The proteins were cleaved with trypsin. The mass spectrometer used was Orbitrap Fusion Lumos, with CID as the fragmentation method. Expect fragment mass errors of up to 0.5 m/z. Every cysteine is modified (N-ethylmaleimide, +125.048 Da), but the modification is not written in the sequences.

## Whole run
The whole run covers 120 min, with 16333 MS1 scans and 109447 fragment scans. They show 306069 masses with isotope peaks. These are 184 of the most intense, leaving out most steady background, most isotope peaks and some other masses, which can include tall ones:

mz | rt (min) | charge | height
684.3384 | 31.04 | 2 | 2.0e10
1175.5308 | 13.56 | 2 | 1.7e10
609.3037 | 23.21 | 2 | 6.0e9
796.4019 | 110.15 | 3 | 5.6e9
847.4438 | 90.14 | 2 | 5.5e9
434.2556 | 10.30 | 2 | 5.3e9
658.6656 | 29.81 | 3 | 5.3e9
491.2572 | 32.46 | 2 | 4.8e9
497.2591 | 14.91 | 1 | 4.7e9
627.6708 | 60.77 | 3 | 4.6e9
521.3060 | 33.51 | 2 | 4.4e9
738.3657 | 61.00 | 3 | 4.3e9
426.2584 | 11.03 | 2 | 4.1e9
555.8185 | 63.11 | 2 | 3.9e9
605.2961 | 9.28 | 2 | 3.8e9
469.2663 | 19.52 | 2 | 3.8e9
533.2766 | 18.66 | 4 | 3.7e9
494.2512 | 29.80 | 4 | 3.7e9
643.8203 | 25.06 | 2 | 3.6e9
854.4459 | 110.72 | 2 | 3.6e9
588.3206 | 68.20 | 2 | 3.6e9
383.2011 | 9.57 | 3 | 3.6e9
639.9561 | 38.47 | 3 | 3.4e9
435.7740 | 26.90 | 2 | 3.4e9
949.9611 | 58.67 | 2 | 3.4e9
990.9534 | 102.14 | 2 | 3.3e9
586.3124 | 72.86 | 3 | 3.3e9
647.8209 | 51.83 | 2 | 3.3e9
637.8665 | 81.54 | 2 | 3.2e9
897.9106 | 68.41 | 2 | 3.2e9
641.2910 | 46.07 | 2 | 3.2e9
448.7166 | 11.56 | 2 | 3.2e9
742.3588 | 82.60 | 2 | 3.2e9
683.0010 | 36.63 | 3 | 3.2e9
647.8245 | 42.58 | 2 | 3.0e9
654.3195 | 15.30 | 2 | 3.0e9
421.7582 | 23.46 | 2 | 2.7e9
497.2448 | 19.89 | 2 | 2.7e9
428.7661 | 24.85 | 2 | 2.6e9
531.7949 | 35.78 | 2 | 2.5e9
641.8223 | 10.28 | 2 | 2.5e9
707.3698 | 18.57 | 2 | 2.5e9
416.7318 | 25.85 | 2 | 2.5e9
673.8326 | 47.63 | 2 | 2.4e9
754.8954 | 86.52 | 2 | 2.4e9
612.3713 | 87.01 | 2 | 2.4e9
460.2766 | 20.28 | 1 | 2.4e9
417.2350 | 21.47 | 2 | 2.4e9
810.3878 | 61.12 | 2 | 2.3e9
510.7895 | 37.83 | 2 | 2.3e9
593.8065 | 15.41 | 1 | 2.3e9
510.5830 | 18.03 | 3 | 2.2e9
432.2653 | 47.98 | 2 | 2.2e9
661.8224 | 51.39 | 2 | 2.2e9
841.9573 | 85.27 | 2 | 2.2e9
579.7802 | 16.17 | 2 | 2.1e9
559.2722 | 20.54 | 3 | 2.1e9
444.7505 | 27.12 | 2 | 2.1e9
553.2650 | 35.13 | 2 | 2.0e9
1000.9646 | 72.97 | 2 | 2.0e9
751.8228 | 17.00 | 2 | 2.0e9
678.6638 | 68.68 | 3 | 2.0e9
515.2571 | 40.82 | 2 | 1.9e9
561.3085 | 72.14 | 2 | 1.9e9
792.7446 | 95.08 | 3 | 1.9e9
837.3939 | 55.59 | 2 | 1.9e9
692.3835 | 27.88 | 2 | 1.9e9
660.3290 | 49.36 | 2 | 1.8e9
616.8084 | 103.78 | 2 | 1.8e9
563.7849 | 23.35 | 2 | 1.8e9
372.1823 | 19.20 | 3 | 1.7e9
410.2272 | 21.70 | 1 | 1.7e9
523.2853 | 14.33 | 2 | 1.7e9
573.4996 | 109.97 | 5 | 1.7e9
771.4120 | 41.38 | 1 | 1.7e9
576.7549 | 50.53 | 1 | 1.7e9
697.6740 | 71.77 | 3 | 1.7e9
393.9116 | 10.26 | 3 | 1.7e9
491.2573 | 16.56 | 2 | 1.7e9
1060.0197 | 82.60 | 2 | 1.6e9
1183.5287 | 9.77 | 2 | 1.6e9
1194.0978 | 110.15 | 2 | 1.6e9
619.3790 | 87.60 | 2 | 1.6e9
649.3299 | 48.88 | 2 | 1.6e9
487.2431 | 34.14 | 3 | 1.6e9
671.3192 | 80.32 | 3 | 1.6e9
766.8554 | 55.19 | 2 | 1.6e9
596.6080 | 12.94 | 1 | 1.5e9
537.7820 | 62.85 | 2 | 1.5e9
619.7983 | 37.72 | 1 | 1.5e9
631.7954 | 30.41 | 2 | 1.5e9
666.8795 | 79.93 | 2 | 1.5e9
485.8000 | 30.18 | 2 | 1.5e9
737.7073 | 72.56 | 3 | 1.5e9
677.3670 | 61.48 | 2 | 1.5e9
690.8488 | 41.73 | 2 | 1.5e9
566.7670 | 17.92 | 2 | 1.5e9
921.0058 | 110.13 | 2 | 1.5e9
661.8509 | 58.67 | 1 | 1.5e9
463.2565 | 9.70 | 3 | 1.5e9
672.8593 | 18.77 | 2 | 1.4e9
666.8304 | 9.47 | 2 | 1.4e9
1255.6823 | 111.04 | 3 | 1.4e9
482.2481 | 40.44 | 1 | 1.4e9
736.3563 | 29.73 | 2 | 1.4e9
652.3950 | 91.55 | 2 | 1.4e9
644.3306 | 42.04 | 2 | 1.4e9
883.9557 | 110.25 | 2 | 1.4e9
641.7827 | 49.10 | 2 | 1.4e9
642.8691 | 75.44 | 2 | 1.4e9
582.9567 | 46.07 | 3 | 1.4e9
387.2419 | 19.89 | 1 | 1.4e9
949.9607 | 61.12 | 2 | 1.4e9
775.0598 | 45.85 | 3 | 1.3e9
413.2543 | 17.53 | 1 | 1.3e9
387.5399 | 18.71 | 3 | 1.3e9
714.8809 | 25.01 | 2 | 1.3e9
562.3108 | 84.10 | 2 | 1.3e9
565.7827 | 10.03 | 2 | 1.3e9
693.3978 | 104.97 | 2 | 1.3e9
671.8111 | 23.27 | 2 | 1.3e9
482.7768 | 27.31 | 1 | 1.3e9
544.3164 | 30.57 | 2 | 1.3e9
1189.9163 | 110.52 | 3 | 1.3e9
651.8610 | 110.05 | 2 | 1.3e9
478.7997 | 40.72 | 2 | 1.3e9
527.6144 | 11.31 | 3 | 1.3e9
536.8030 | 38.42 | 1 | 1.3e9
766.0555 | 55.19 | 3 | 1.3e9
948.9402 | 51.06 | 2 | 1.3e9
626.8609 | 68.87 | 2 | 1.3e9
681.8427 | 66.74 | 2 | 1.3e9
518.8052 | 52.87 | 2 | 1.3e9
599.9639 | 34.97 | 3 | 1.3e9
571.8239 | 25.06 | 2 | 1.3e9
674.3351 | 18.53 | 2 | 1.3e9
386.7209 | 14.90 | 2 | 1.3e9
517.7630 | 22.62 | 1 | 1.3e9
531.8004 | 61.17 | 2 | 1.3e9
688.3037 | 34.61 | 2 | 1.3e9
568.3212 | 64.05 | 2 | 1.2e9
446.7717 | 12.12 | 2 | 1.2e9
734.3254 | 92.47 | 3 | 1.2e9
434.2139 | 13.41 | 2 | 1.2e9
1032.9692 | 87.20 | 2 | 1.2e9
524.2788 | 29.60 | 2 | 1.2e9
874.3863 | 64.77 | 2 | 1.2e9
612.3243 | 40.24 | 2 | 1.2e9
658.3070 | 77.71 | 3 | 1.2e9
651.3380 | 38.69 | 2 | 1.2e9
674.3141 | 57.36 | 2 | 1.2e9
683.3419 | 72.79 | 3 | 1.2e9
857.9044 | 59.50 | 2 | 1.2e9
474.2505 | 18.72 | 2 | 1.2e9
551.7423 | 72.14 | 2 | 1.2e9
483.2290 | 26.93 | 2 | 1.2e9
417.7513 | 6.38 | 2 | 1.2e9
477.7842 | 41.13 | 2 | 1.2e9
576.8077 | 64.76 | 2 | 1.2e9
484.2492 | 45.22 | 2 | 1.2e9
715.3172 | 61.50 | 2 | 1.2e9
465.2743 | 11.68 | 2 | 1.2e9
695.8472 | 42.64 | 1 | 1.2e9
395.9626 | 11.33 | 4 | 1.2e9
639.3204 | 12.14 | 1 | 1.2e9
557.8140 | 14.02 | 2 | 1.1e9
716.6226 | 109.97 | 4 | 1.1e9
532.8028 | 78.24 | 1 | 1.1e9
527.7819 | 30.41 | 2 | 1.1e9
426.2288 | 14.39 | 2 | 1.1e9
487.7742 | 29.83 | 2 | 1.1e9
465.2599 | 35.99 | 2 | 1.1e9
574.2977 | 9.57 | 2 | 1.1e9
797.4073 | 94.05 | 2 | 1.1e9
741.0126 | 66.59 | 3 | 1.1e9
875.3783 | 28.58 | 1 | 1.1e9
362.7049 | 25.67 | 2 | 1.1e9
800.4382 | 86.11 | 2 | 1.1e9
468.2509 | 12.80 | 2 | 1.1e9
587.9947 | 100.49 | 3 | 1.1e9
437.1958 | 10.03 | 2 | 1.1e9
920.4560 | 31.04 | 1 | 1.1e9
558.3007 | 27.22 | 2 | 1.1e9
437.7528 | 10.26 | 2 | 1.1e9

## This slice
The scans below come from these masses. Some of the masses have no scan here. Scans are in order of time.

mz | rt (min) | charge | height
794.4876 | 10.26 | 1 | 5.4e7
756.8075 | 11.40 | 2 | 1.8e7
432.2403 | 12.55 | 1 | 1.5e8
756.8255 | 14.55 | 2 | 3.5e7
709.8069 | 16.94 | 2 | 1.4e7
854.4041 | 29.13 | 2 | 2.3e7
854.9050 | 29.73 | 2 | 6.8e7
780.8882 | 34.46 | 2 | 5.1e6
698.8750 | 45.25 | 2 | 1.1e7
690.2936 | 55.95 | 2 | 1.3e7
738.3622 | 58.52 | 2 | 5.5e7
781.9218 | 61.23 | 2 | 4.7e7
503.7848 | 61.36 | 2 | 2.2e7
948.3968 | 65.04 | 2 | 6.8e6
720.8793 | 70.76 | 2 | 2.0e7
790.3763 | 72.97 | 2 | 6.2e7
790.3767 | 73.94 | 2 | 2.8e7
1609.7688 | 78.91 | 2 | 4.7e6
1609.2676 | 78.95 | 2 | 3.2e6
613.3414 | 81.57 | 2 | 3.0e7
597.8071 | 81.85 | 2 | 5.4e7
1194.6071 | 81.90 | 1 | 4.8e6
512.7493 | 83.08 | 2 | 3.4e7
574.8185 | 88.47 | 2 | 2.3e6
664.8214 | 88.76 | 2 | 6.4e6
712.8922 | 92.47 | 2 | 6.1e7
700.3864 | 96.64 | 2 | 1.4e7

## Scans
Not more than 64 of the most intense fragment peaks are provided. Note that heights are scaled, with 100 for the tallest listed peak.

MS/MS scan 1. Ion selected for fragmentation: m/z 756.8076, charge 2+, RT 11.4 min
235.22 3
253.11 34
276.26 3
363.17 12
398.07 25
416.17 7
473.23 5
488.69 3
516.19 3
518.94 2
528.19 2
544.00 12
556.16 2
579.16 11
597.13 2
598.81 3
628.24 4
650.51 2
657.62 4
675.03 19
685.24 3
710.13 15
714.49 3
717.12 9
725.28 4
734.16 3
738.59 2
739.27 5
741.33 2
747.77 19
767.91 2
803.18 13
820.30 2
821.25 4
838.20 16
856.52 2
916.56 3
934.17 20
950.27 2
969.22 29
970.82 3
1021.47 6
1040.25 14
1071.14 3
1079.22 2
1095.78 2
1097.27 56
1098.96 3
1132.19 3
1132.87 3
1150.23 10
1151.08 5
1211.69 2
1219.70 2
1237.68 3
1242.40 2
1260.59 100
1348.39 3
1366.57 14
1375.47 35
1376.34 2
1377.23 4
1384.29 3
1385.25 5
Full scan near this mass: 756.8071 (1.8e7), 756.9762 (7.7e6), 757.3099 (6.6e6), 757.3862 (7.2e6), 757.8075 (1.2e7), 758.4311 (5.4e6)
Top hit: HDYGAMQMSESEK
Conf.: near certain, 99%
Peak annotations: 253.11 b_2, 276.26 y_2, 363.17 y_3, 398.07 b_3-H2O, 416.17 b_3, 473.23 b_4, 516.19 a_5, 544.00 b_5, 579.16 y_5, 675.03 b_6, 710.13 y_6, 747.77 precursor-H2O²⁺, 803.18 b_7, 820.30 y_7-H2O, 821.25 y_7-NH3, 838.20 y_7, 934.17 b_8, 969.22 y_8, 1040.25 y_9, 1097.27 y_10, 1132.19 b_10-H2O, 1150.23 b_10, 1151.08 b_10+i, 1242.40 y_11-H2O, 1260.59 y_11, 1348.39 b_12-H2O, 1366.57 b_12, 1375.47 y_12, 1376.34 y_12+i

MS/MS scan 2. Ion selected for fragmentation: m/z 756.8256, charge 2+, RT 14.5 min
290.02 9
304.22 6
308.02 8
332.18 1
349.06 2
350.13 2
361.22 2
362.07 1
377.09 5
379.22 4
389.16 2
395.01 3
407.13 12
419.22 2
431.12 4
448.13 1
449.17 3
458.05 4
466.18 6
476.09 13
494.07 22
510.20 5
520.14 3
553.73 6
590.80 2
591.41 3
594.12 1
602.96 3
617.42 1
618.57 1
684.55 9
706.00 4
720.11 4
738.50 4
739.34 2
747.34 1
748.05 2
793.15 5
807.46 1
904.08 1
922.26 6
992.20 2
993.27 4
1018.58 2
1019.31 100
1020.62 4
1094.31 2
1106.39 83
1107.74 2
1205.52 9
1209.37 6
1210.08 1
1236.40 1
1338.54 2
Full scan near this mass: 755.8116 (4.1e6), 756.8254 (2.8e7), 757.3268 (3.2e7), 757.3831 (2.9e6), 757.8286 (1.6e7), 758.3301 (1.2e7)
Top hit: GSYVSPESDATDER
Conf.: near certain, 99%
Peak annotations: 290.02 b_3-H2O, 304.22 y_2, 308.02 b_3, 379.22 a_4, 389.16 b_4-H2O, 407.13 b_4, 419.22 y_3, 466.18 a_5, 476.09 b_5-H2O, 494.07 b_5, 510.20 y_9²⁺, 520.14 y_4, 553.73 y_10²⁺, 684.55 y_12²⁺, 720.11 b_7, 793.15 y_7, 993.27 b_10, 1019.31 y_9, 1094.31 b_11, 1106.39 y_10, 1205.52 y_11, 1209.37 b_12

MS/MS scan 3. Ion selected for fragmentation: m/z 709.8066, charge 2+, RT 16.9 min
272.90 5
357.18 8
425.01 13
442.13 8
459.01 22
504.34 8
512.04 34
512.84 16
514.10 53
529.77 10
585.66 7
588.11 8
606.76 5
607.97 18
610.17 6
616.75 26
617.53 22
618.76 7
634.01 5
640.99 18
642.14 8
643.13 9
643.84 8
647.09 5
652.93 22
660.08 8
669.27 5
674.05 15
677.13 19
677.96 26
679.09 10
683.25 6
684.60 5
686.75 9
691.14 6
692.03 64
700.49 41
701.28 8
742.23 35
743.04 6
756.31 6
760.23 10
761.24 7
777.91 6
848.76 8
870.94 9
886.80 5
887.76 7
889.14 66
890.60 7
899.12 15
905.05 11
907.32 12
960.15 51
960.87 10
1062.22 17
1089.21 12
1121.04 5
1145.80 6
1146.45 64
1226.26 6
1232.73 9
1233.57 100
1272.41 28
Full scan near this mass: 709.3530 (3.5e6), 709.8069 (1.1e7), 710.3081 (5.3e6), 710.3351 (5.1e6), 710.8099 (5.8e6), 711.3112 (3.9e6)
Top hit: NASGEAFTESYDK
Conf.: near certain, 99%
Peak annotations: 272.90 b_3, 425.01 y_3, 442.13 b_5-NH3, 459.01 b_5, 512.04 y_4, 640.99 y_5, 642.14 y_5+i, 652.93 y_12²⁺, 660.08 b_7-NH3, 677.13 b_7, 700.49 precursor-H2O²⁺, 742.23 y_6, 743.04 y_6+i, 760.23 b_8-H2O, 889.14 y_7, 907.32 b_9, 960.15 y_8, 1089.21 y_9, 1146.45 y_10, 1233.57 y_11, 1272.41 b_12

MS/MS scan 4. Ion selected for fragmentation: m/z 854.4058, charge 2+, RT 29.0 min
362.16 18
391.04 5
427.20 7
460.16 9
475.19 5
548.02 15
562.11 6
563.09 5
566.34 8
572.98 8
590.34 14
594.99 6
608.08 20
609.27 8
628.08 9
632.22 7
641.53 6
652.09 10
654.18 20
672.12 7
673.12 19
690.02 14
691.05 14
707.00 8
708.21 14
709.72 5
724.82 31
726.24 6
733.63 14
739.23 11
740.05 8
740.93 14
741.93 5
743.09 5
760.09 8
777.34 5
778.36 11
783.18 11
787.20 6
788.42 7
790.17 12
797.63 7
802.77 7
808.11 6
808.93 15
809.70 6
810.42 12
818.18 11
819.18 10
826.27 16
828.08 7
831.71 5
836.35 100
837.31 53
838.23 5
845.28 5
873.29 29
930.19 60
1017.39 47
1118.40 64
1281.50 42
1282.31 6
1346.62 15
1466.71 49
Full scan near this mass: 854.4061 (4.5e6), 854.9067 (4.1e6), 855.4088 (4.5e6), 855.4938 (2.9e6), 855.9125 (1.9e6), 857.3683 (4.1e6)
Top hit: LQGQYTSGPCSVSQK
Conf.: near certain, 99%
Peak annotations: 362.16 y_3, 427.20 b_4, 548.02 y_5, 562.11 a_5, 590.34 b_5, 673.12 b_6-H2O, 724.82 y_13-H2O²⁺, 733.63 y_13²⁺, 778.36 b_7, 818.18 b_8-NH3, 845.28 precursor-H2O²⁺, 873.29 y_7, 930.19 y_8, 1017.39 y_9, 1118.40 y_10, 1281.50 y_11, 1282.31 y_11+i, 1346.62 b_12, 1466.71 y_13

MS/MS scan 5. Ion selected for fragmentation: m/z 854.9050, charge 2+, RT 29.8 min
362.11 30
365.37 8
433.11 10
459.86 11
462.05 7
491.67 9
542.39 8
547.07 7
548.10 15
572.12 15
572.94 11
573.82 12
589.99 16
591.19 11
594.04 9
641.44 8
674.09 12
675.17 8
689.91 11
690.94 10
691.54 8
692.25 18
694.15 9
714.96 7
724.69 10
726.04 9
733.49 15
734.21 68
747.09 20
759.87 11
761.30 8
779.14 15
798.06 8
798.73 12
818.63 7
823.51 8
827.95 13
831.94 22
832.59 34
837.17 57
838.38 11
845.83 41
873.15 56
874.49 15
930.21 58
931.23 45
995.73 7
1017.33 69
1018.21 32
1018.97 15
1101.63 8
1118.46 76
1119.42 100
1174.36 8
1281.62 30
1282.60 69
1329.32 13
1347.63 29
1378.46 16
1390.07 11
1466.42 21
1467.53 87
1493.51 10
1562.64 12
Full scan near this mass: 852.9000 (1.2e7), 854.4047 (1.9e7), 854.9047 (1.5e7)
Compared with scan 4, the neutral mass is about 1.00 Da heavier. Recurring here: scan 4's y_3, y_5, y_7, y_8, y_9, y_10 and y_11.
Top hit: LQGQ[Deamidated]YTSGPCSVSQK
Conf.: toss-up, 55%
Also possible: LQGQYTSGPCSVSQK isolated at M+1 (long shot, 25%)
The 1 Da shift has two readings: isotope or deamidation.
Peak annotations for the leading candidate: 362.11 y_3, 548.10 y_5, 641.44 y_11²⁺, 674.09 b_6-H2O, 692.25 b_6, 734.21 y_13²⁺, 761.30 b_7-H2O, 779.14 b_7, 845.83 precursor-H2O²⁺, 873.15 y_7, 930.21 y_8, 1017.33 y_9, 1018.21 y_9+i, 1118.46 y_10, 1281.62 y_11, 1347.63 b_12, 1467.53 y_13, 1562.64 b_14

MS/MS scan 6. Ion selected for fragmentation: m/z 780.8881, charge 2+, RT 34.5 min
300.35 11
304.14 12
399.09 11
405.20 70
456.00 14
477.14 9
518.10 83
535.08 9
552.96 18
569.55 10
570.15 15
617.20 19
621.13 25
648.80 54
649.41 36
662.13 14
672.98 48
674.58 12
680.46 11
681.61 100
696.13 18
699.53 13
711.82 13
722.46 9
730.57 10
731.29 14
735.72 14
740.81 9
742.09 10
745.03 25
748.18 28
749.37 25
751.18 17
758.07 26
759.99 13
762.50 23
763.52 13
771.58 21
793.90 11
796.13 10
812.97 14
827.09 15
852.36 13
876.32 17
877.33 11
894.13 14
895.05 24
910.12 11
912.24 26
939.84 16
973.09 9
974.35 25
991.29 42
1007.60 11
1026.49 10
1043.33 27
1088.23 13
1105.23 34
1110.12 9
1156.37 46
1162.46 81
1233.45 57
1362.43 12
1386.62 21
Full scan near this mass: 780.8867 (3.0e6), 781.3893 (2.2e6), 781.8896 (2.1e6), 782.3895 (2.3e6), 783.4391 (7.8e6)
Top hit: VVEAGNDQVMLTER
Conf.: near certain, 99%
Peak annotations: 304.14 y_2, 399.09 b_4, 405.20 y_3, 456.00 b_5, 518.10 y_4, 552.96 b_6-NH3 or y_9²⁺, 570.15 b_6, 617.20 y_11²⁺, 649.41 y_5, 681.61 y_12²⁺, 731.29 y_13²⁺ or y_6-NH3, 748.18 y_6, 771.58 precursor-H2O²⁺, 796.13 b_8-NH3, 876.32 y_7, 877.33 y_7+i, 894.13 b_9-H2O, 912.24 b_9, 974.35 y_8-NH3, 991.29 y_8, 1043.33 b_10, 1105.23 y_9, 1156.37 b_11, 1162.46 y_10, 1233.45 y_11, 1362.43 y_12, 1386.62 b_13

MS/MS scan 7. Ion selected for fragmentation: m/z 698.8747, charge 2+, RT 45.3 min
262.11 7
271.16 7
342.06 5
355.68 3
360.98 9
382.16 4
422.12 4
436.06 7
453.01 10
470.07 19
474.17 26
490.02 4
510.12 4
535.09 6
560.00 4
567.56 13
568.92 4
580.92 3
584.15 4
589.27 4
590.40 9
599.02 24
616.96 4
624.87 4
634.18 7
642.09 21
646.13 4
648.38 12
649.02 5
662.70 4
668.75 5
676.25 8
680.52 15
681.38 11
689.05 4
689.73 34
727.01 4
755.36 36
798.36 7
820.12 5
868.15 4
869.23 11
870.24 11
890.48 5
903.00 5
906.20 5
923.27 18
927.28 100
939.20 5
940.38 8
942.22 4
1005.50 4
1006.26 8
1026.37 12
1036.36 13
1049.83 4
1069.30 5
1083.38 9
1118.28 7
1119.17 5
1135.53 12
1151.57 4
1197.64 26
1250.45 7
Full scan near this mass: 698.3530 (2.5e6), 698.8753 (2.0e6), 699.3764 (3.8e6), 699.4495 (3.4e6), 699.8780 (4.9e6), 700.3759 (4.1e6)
Top hit: AQNGVGDPAILVDK
Conf.: near certain, 99%
Peak annotations: 262.11 y_2, 360.98 y_3, 453.01 b_5-NH3, 470.07 b_5, 474.17 y_4, 510.12 b_6-NH3, 599.02 y_12²⁺, 642.09 b_7, 689.73 precursor-H2O²⁺, 755.36 y_7, 906.20 b_10-NH3, 923.27 b_10, 927.28 y_9, 1026.37 y_10, 1036.36 b_11, 1083.38 y_11, 1135.53 b_12, 1197.64 y_12, 1250.45 b_13

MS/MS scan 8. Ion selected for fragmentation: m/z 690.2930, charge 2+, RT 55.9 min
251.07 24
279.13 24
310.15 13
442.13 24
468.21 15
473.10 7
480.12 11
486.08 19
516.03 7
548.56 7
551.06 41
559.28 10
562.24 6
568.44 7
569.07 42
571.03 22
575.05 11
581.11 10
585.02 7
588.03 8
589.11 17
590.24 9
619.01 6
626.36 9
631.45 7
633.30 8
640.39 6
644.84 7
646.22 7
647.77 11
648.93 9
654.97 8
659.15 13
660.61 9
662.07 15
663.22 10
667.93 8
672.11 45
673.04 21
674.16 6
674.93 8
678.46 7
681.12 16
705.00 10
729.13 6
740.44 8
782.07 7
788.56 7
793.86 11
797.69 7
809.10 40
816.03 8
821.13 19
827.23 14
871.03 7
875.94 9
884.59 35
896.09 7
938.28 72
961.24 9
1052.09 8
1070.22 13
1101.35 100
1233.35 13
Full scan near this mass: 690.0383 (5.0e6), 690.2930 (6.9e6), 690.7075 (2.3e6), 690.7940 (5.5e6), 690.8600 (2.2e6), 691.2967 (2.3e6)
Top hit: DYYECTGIYK
Conf.: near certain, 99%
Peak annotations: 251.07 a_2, 279.13 b_2, 310.15 y_2, 442.13 b_3, 480.12 y_4, 551.06 y_8²⁺, 571.03 b_4, 581.11 y_5, 681.12 precursor-H2O²⁺, 809.10 y_6, 938.28 y_7, 1070.22 b_8, 1101.35 y_8, 1233.35 b_9

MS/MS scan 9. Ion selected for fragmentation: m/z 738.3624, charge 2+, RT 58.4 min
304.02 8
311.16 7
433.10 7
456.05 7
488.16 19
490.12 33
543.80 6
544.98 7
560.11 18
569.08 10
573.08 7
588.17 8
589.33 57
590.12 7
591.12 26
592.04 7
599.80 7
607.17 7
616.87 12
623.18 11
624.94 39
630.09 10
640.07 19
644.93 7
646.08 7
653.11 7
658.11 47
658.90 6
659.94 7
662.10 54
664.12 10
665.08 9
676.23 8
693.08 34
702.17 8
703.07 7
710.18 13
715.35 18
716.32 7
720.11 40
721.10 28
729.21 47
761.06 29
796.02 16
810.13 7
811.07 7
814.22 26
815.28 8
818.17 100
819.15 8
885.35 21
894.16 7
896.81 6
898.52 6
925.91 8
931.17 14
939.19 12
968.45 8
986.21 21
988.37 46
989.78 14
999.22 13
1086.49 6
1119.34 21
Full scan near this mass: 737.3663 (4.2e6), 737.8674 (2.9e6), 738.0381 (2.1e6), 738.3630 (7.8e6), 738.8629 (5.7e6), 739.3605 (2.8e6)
Top hit: GDALMGIGVATGEER
Conf.: near certain, 99%
Peak annotations: 304.02 y_2, 433.10 y_3, 488.16 b_5, 490.12 y_4, 544.98 b_6, 560.11 y_11²⁺, 573.08 y_5-H2O, 591.12 y_5, 592.04 y_5+i, 616.87 y_12²⁺, 640.07 b_7-H2O, 658.11 b_7, 662.10 y_6, 715.35 b_8, 716.32 b_8+i, 729.21 precursor-H2O²⁺, 761.06 y_7, 814.22 b_9, 815.28 b_9+i, 818.17 y_8, 819.15 y_8+i, 885.35 b_10, 931.17 y_9, 968.45 b_11-H2O, 986.21 b_11, 988.37 y_10, 1119.34 y_11

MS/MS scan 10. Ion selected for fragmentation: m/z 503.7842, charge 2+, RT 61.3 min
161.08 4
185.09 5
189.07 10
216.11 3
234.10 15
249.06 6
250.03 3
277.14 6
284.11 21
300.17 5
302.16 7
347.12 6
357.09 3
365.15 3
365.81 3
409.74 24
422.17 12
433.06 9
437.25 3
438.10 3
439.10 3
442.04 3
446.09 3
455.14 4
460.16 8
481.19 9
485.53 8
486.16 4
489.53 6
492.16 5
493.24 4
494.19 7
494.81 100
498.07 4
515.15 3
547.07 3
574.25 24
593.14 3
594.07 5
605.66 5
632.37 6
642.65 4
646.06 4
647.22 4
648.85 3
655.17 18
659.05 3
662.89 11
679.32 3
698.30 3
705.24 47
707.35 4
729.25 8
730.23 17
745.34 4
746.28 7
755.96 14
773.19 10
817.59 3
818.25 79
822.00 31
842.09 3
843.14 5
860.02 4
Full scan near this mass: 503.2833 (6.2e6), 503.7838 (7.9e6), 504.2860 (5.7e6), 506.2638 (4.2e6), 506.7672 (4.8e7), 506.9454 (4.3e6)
Top hit: STLMNLLSK
Conf.: near certain, 99%
Peak annotations: 161.08 a_2, 189.07 b_2, 216.11 y_2-H2O, 234.10 y_2, 284.11 b_3-H2O, 302.16 b_3, 347.12 y_3, 409.74 y_7²⁺, 433.06 b_4, 494.81 precursor-H2O²⁺, 547.07 b_5, 574.25 y_5, 705.24 y_6, 773.19 b_7, 818.25 y_7

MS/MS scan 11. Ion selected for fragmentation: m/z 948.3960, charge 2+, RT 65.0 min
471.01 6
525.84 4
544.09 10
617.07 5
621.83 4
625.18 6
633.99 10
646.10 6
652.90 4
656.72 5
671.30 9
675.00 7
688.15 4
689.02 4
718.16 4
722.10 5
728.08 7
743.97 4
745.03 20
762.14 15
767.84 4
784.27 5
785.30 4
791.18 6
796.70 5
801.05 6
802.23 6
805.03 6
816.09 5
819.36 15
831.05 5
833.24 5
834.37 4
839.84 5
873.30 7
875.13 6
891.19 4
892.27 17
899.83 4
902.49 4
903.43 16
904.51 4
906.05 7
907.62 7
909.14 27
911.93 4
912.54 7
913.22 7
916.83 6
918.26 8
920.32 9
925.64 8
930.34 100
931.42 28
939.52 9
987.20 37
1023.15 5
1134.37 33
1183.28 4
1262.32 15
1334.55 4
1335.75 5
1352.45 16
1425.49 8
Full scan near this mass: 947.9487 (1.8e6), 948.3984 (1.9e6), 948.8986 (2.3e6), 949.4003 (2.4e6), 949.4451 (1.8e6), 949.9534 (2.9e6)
Top hit: NNNQYGAFGGPTMSTSSY
Conf.: very likely, 90%
Peak annotations: 471.01 b_4, 544.09 y_5, 617.07 b_5-NH3, 633.99 b_5, 675.00 y_6, 745.03 b_7-NH3, 762.14 b_7, 873.30 y_8, 891.19 b_8-H2O, 892.27 b_8-NH3, 909.14 b_8, 930.34 y_9, 931.42 y_9+i, 939.52 precursor-H2O²⁺, 987.20 y_10, 1023.15 b_10, 1134.37 y_11, 1262.32 y_13, 1334.55 b_13-H2O, 1352.45 b_13, 1425.49 y_14

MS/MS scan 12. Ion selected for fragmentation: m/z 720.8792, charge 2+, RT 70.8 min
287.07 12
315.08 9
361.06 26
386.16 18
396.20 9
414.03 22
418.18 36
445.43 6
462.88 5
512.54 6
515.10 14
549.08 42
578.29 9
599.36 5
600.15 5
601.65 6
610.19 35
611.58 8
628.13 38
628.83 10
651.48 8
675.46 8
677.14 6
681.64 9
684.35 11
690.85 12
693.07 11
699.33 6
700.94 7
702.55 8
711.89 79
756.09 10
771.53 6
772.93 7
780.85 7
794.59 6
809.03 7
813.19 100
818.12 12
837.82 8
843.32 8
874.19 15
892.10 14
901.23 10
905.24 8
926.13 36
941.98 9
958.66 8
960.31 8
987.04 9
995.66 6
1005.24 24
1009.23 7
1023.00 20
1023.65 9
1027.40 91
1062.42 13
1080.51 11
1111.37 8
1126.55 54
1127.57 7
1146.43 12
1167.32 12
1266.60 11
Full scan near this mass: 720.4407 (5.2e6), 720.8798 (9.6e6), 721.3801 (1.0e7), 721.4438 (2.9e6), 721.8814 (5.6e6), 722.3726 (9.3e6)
Top hit: GSGIVTLTYMGSVR
Conf.: near certain, 99%
Peak annotations: 287.07 a_4, 315.08 b_4, 361.06 y_3, 386.16 a_5, 396.20 b_5-H2O, 414.03 b_5, 418.18 y_4, 515.10 b_6, 549.08 y_5, 600.15 a_7, 610.19 b_7-H2O, 628.13 b_7, 711.89 precursor-H2O²⁺, 813.19 y_7, 874.19 b_9-H2O, 892.10 b_9, 926.13 y_8, 1005.24 b_10-H2O, 1009.23 y_9-H2O, 1027.40 y_9, 1062.42 b_11-H2O, 1080.51 b_11, 1126.55 y_10, 1127.57 y_10+i, 1167.32 b_12, 1266.60 b_13

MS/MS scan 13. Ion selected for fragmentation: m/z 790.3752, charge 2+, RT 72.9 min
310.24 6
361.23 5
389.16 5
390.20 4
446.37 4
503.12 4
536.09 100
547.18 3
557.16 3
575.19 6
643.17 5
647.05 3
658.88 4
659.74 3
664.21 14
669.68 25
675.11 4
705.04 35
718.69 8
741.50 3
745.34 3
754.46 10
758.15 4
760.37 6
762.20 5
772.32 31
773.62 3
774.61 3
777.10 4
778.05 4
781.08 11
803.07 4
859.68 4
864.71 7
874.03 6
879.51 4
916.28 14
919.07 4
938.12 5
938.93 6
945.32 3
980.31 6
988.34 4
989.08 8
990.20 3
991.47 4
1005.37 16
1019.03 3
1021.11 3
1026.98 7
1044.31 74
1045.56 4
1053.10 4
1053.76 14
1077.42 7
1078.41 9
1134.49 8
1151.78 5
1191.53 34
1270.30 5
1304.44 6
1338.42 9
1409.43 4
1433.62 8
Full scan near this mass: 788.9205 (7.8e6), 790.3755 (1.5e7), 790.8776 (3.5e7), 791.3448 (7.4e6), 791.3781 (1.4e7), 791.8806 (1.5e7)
Top hit: AVAFGECLQPEYK
Conf.: near certain, 99%
Peak annotations: 310.24 y_2, 361.23 a_4, 389.16 b_4, 503.12 y_7²⁺, 536.09 y_4, 547.18 a_6, 557.16 b_6-H2O, 575.19 b_6, 664.21 y_5, 669.68 y_10²⁺, 705.04 y_11²⁺, 760.37 y_6-NH3, 781.08 precursor-H2O²⁺, 803.07 b_7, 916.28 b_8, 988.34 y_7-NH3, 1005.37 y_7, 1044.31 b_9, 1134.49 y_8, 1191.53 y_9, 1270.30 b_11, 1338.42 y_10, 1409.43 y_11, 1433.62 b_12

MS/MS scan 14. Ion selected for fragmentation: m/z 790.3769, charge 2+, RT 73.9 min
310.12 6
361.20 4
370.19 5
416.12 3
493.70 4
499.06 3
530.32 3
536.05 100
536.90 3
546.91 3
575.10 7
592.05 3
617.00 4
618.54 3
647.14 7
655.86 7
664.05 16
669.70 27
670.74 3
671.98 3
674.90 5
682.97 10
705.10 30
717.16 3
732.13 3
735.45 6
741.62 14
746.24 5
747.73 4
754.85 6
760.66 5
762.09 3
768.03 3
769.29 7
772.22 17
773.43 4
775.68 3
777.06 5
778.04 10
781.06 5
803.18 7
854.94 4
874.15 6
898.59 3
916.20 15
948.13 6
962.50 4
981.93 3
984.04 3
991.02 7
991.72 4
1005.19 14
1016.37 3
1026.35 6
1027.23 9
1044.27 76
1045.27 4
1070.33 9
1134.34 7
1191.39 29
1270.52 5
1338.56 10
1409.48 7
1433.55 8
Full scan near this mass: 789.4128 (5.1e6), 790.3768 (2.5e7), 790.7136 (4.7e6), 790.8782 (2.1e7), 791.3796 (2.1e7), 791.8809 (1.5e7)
The same precursor as scan 13. Recurring here: that scan's y_5, y_7, y_8, y_9, y_10, y_10²⁺, y_11 and y_11²⁺.
Top hit: AVAFGECLQPEYK
Conf.: near certain, 99%
Peak annotations: 310.12 y_2, 361.20 a_4, 536.05 y_4, 536.90 y_4+i, 575.10 b_6, 647.14 y_5-NH3, 664.05 y_5, 669.70 y_10²⁺, 705.10 y_11²⁺, 754.85 y_12²⁺, 803.18 b_7, 916.20 b_8, 1005.19 y_7, 1016.37 a_9, 1026.35 b_9-H2O, 1027.23 b_9-NH3, 1044.27 b_9, 1045.27 b_9+i, 1134.34 y_8, 1191.39 y_9, 1270.52 b_11, 1338.56 y_10, 1409.48 y_11, 1433.55 b_12

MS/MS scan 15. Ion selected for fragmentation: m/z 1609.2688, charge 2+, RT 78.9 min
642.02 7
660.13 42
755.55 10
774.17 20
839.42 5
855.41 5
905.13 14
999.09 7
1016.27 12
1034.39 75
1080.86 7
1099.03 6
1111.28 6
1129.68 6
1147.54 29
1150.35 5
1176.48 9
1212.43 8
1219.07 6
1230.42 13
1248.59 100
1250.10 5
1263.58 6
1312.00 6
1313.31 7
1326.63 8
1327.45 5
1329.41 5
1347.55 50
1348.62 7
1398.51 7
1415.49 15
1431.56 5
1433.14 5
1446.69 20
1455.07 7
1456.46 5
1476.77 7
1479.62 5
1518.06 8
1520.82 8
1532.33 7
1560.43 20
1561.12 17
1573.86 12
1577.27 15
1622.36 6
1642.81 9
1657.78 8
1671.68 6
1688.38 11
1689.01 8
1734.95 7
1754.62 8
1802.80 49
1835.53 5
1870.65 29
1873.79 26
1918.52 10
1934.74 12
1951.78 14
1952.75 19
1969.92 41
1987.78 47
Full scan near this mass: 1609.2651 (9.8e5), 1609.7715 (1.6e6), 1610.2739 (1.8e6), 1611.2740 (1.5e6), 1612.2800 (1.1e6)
Top hit: SASAQVQTNELTNANQNVVTLEMNPEGTEK
Conf.: near certain, 99%
Peak annotations: 642.02 y_6-H2O, 660.13 y_6, 774.17 y_7, 905.13 y_8, 999.09 b_10-NH3, 1016.27 b_10, 1034.39 y_9, 1111.28 b_11-H2O, 1147.54 y_10, 1212.43 b_12-H2O, 1230.42 b_12, 1248.59 y_11, 1326.63 b_13-H2O, 1329.41 y_12-H2O, 1347.55 y_12, 1348.62 y_12+i, 1398.51 b_14-NH3, 1415.49 b_14, 1446.69 y_13, 1560.43 y_14, 1657.78 b_16, 1671.68 y_15-NH3, 1688.38 y_15, 1754.62 b_17-NH3, 1802.80 y_16, 1870.65 b_18, 1873.79 y_17, 1951.78 b_19-H2O, 1952.75 b_19-NH3, 1969.92 b_19, 1987.78 y_18

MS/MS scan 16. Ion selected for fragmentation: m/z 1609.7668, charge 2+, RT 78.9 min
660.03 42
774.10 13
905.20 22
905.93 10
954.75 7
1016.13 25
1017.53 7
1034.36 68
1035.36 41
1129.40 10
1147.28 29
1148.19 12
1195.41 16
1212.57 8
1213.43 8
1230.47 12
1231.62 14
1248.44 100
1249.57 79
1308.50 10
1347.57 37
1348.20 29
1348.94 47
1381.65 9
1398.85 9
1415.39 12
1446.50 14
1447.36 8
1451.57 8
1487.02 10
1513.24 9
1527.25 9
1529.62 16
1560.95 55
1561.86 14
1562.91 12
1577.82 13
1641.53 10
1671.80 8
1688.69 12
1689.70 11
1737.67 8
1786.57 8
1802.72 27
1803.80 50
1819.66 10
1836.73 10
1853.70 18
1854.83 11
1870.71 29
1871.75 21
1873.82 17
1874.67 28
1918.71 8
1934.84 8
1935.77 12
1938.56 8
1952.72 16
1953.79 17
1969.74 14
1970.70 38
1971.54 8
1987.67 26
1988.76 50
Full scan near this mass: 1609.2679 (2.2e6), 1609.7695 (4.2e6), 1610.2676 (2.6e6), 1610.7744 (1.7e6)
Top hit: SASAQVQTNELTNANQNVVTLEMNPEGTEK isolated at M+1
Conf.: long shot, 35%
Also possible: SASAQVQTNELTNAN[Deamidated]QNVVTLEMNPEGTEK (long shot, 20%); SASAQVQTNELTNANQN[Deamidated]VVTLEMNPEGTEK (long shot, 15%); SASAQVQTNELTNANQ[Deamidated]NVVTLEMNPEGTEK (long shot, 15%)
The 1 Da shift has two readings: isotope or deamidation.
Peak annotations for the leading candidate: 660.03 y_6, 774.10 y_7, 905.20 y_8, 1016.13 b_10 or y_9-H2O, 1017.53 y_9-NH3, 1034.36 y_9, 1035.36 y_9+i, 1129.40 b_11, 1147.28 y_10, 1148.19 y_10+i, 1212.57 b_12-H2O, 1230.47 b_12, 1248.44 y_11, 1249.57 y_11+i, 1347.57 y_12, 1415.39 b_14, 1446.50 y_13, 1447.36 y_13+i, 1529.62 b_15, 1560.95 y_14, 1561.86 y_14+i, 1688.69 y_15, 1689.70 y_15+i, 1802.72 y_16, 1853.70 b_18-NH3, 1854.83 b_18-NH3+i, 1870.71 b_18, 1871.75 b_18+i, 1873.82 y_17, 1952.72 b_19-NH3, 1953.79 b_19-NH3+i, 1969.74 b_19, 1987.67 y_18

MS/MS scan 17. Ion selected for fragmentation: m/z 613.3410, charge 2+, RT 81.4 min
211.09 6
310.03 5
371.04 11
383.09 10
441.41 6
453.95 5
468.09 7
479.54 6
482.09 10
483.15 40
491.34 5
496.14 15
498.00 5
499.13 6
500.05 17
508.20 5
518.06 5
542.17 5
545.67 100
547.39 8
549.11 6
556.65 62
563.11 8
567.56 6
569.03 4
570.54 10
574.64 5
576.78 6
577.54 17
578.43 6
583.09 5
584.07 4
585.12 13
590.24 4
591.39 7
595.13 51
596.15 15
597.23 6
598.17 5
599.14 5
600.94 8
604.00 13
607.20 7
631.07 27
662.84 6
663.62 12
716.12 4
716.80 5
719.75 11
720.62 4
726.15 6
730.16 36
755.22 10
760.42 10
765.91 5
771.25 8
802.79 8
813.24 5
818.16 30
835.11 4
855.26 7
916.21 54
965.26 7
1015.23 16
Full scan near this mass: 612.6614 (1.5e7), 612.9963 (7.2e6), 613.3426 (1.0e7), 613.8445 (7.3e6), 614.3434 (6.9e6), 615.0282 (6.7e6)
Top hit: IPVWVMEPVR
Conf.: near certain, 99%
Peak annotations: 310.03 b_3, 371.04 y_3, 468.09 a_4, 482.09 y_4-H2O, 496.14 b_4, 500.05 y_4, 508.20 y_8²⁺, 556.65 y_9²⁺, 595.13 b_5, 596.15 b_5+i, 604.00 precursor-H2O²⁺, 631.07 y_5, 726.15 b_6, 730.16 y_6, 855.26 b_7, 916.21 y_7, 1015.23 y_8

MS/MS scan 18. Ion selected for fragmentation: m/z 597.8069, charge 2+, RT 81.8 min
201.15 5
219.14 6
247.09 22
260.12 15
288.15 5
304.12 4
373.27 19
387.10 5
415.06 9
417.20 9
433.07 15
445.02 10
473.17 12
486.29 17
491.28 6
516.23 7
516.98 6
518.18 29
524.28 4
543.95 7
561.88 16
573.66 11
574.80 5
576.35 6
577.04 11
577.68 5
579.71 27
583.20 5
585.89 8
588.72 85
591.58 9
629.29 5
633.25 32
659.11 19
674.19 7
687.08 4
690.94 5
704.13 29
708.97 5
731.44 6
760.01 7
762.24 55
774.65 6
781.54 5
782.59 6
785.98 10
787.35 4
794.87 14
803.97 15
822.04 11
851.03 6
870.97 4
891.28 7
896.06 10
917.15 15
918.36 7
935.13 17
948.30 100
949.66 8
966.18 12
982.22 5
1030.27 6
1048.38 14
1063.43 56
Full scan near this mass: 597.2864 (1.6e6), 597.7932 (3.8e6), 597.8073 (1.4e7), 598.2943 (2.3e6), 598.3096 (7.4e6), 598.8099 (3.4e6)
Top hit: MDGEEFLILK
Conf.: near certain, 99%
Peak annotations: 219.14 a_2, 247.09 b_2, 260.12 y_2, 304.12 b_3, 373.27 y_3, 415.06 b_4-H2O, 433.07 b_4, 486.29 y_4, 543.95 b_5-H2O, 561.88 b_5, 588.72 precursor-H2O²⁺, 633.25 y_5, 708.97 b_6, 762.24 y_6, 822.04 b_7, 891.28 y_7, 917.15 b_8-H2O, 935.13 b_8, 948.30 y_8, 1030.27 b_9-H2O, 1048.38 b_9, 1063.43 y_9

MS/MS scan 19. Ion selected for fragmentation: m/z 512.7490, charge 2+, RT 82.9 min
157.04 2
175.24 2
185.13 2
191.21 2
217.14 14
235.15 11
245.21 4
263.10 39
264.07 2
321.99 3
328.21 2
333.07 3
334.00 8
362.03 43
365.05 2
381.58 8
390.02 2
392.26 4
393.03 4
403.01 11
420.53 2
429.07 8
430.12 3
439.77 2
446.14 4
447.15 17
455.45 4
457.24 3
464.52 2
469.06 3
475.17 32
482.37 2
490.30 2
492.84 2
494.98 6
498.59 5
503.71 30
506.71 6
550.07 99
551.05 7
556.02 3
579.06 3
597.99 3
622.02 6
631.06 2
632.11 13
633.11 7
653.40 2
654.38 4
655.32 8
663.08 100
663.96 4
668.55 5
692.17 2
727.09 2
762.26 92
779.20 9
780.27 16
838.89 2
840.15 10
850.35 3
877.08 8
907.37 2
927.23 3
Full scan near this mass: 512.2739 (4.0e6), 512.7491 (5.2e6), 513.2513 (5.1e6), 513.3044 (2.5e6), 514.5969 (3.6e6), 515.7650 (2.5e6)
Top hit: FDVIFCR
Conf.: near certain, 99%
Peak annotations: 235.15 a_2, 263.10 b_2, 334.00 a_3, 362.03 b_3, 381.58 y_5²⁺, 403.01 y_2, 447.15 a_4, 457.24 b_4-H2O, 475.17 b_4, 503.71 precursor-H2O²⁺, 550.07 y_3, 551.05 y_3+i, 663.08 y_4, 663.96 y_4+i, 762.26 y_5, 850.35 b_6

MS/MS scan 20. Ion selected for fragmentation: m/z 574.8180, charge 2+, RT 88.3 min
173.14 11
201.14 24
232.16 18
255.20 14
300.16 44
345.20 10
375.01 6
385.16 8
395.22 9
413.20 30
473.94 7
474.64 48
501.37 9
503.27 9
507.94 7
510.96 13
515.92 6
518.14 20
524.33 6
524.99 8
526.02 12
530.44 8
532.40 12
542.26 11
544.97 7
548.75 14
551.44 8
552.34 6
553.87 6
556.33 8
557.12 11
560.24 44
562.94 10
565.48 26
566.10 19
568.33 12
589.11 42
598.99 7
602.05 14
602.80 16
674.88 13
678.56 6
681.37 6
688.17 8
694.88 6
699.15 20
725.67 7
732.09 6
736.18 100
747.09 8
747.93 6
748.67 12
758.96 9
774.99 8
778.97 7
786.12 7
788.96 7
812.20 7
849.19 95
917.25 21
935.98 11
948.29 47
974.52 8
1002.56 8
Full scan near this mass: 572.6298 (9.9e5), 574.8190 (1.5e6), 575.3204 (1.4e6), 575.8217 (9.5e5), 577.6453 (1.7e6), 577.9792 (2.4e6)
Top hit: SLVLFDELGR
Conf.: near certain, 99%
Peak annotations: 173.14 a_2, 201.14 b_2, 232.16 y_2, 300.16 b_3, 345.20 y_3, 385.16 a_4, 395.22 b_4-H2O, 413.20 b_4, 473.94 y_4, 474.64 y_8²⁺, 542.26 b_5-H2O, 560.24 b_5, 589.11 y_5, 736.18 y_6, 849.19 y_7, 917.25 b_8, 948.29 y_8, 974.52 b_9

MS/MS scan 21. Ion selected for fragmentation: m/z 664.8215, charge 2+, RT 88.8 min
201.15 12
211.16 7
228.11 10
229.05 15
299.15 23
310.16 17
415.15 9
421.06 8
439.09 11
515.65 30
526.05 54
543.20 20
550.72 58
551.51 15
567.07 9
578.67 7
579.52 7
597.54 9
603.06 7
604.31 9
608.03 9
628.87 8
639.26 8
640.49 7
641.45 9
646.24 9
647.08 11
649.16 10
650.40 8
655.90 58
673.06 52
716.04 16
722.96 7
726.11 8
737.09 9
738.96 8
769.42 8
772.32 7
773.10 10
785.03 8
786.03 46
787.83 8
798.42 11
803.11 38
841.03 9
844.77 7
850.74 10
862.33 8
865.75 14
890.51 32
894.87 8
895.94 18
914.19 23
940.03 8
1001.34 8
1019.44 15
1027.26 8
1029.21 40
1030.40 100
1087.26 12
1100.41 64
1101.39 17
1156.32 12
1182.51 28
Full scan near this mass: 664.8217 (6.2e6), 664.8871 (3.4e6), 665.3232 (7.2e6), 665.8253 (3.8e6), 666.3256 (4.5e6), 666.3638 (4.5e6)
Top hit: DLADQLFSEYK
Conf.: near certain, 99%
Peak annotations: 201.15 a_2, 211.16 b_2-H2O, 229.05 b_2, 310.16 y_2, 415.15 b_4, 421.06 y_3-H2O, 439.09 y_3, 515.65 y_8²⁺, 526.05 y_4, 543.20 b_5, 550.72 y_9²⁺, 639.26 b_6-NH3, 655.90 precursor-H2O²⁺, 673.06 y_5, 769.42 y_6-NH3, 786.03 y_6, 803.11 b_7, 890.51 b_8, 914.19 y_7, 1001.34 b_9-H2O, 1019.44 b_9, 1029.21 y_8, 1100.41 y_9, 1101.39 y_9+i, 1182.51 b_10

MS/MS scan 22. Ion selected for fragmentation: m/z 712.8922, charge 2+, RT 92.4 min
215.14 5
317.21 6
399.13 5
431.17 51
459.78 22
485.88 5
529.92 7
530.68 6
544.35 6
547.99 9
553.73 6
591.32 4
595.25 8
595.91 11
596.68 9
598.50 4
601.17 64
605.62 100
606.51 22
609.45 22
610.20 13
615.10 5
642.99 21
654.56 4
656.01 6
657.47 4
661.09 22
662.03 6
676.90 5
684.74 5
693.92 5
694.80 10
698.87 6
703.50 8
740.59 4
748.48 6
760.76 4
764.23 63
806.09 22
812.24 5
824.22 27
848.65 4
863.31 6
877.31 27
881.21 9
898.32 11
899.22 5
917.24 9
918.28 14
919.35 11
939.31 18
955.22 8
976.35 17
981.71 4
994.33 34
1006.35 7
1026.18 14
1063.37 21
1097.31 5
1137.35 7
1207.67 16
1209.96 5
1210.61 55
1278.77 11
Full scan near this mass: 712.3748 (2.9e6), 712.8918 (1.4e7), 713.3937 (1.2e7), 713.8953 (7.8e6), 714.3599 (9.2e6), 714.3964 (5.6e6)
Top hit: TIFGELYGINVAK
Conf.: near certain, 99%
Peak annotations: 317.21 y_3, 431.17 y_4, 544.35 y_5, 547.99 b_5, 601.17 y_6, 605.62 y_11²⁺, 661.09 b_6, 662.03 b_6+i, 764.23 y_7, 824.22 b_7, 863.31 b_8-H2O, 877.31 y_8, 881.21 b_8, 976.35 b_9-H2O, 994.33 b_9, 1006.35 y_9, 1063.37 y_10, 1210.61 y_11

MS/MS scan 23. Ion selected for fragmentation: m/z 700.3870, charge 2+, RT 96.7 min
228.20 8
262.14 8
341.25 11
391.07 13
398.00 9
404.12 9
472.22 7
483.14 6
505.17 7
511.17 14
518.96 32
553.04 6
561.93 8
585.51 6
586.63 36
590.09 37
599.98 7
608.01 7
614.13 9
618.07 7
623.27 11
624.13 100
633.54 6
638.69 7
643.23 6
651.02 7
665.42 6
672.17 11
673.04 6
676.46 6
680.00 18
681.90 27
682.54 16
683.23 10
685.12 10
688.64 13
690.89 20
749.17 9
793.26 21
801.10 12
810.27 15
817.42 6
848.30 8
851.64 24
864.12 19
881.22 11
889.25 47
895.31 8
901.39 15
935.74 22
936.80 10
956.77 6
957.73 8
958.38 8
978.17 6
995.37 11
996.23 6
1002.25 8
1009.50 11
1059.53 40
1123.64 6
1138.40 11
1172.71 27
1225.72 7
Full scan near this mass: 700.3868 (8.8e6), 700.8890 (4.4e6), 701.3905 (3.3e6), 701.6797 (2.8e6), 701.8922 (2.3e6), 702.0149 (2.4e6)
Top hit: NIIGLWLAQESR
Conf.: near certain, 99%
Peak annotations: 228.20 b_2, 262.14 y_2, 341.25 b_3, 391.07 y_3, 398.00 b_4, 483.14 a_5, 511.17 b_5, 518.96 y_4, 586.63 y_10²⁺, 590.09 y_5, 643.23 y_11²⁺, 793.26 b_7-NH3, 810.27 b_7, 881.22 b_8, 889.25 y_7, 1002.25 y_8, 1009.50 b_9, 1059.53 y_9, 1138.40 b_10, 1172.71 y_10, 1225.72 b_11

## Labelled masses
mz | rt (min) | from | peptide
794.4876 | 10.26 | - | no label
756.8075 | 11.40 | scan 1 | HDYGAMQMSESEK
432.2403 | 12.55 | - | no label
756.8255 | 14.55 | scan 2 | GSYVSPESDATDER
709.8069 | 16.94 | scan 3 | NASGEAFTESYDK
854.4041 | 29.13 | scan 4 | LQGQYTSGPCSVSQK
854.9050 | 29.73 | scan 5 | LQGQ[Deamidated]YTSGPCSVSQK (uncertain)
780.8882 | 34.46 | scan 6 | VVEAGNDQVMLTER
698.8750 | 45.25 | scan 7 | AQNGVGDPAILVDK
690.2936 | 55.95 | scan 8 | DYYECTGIYK
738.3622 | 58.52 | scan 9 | GDALMGIGVATGEER
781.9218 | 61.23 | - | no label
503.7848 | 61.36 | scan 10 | STLMNLLSK
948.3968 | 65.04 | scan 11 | NNNQYGAFGGPTMSTSSY
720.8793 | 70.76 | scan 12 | GSGIVTLTYMGSVR
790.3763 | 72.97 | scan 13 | AVAFGECLQPEYK
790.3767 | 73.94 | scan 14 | AVAFGECLQPEYK
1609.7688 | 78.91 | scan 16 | SASAQVQTNELTNANQNVVTLEMNPEGTEK isolated at M+1 (uncertain)
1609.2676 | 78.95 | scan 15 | SASAQVQTNELTNANQNVVTLEMNPEGTEK
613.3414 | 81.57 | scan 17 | IPVWVMEPVR
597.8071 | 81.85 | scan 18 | MDGEEFLILK
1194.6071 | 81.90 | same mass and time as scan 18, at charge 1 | MDGEEFLILK
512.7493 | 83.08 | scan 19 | FDVIFCR
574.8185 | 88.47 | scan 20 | SLVLFDELGR
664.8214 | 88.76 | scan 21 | DLADQLFSEYK
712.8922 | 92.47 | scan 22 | TIFGELYGINVAK
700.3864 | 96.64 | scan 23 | NIIGLWLAQESR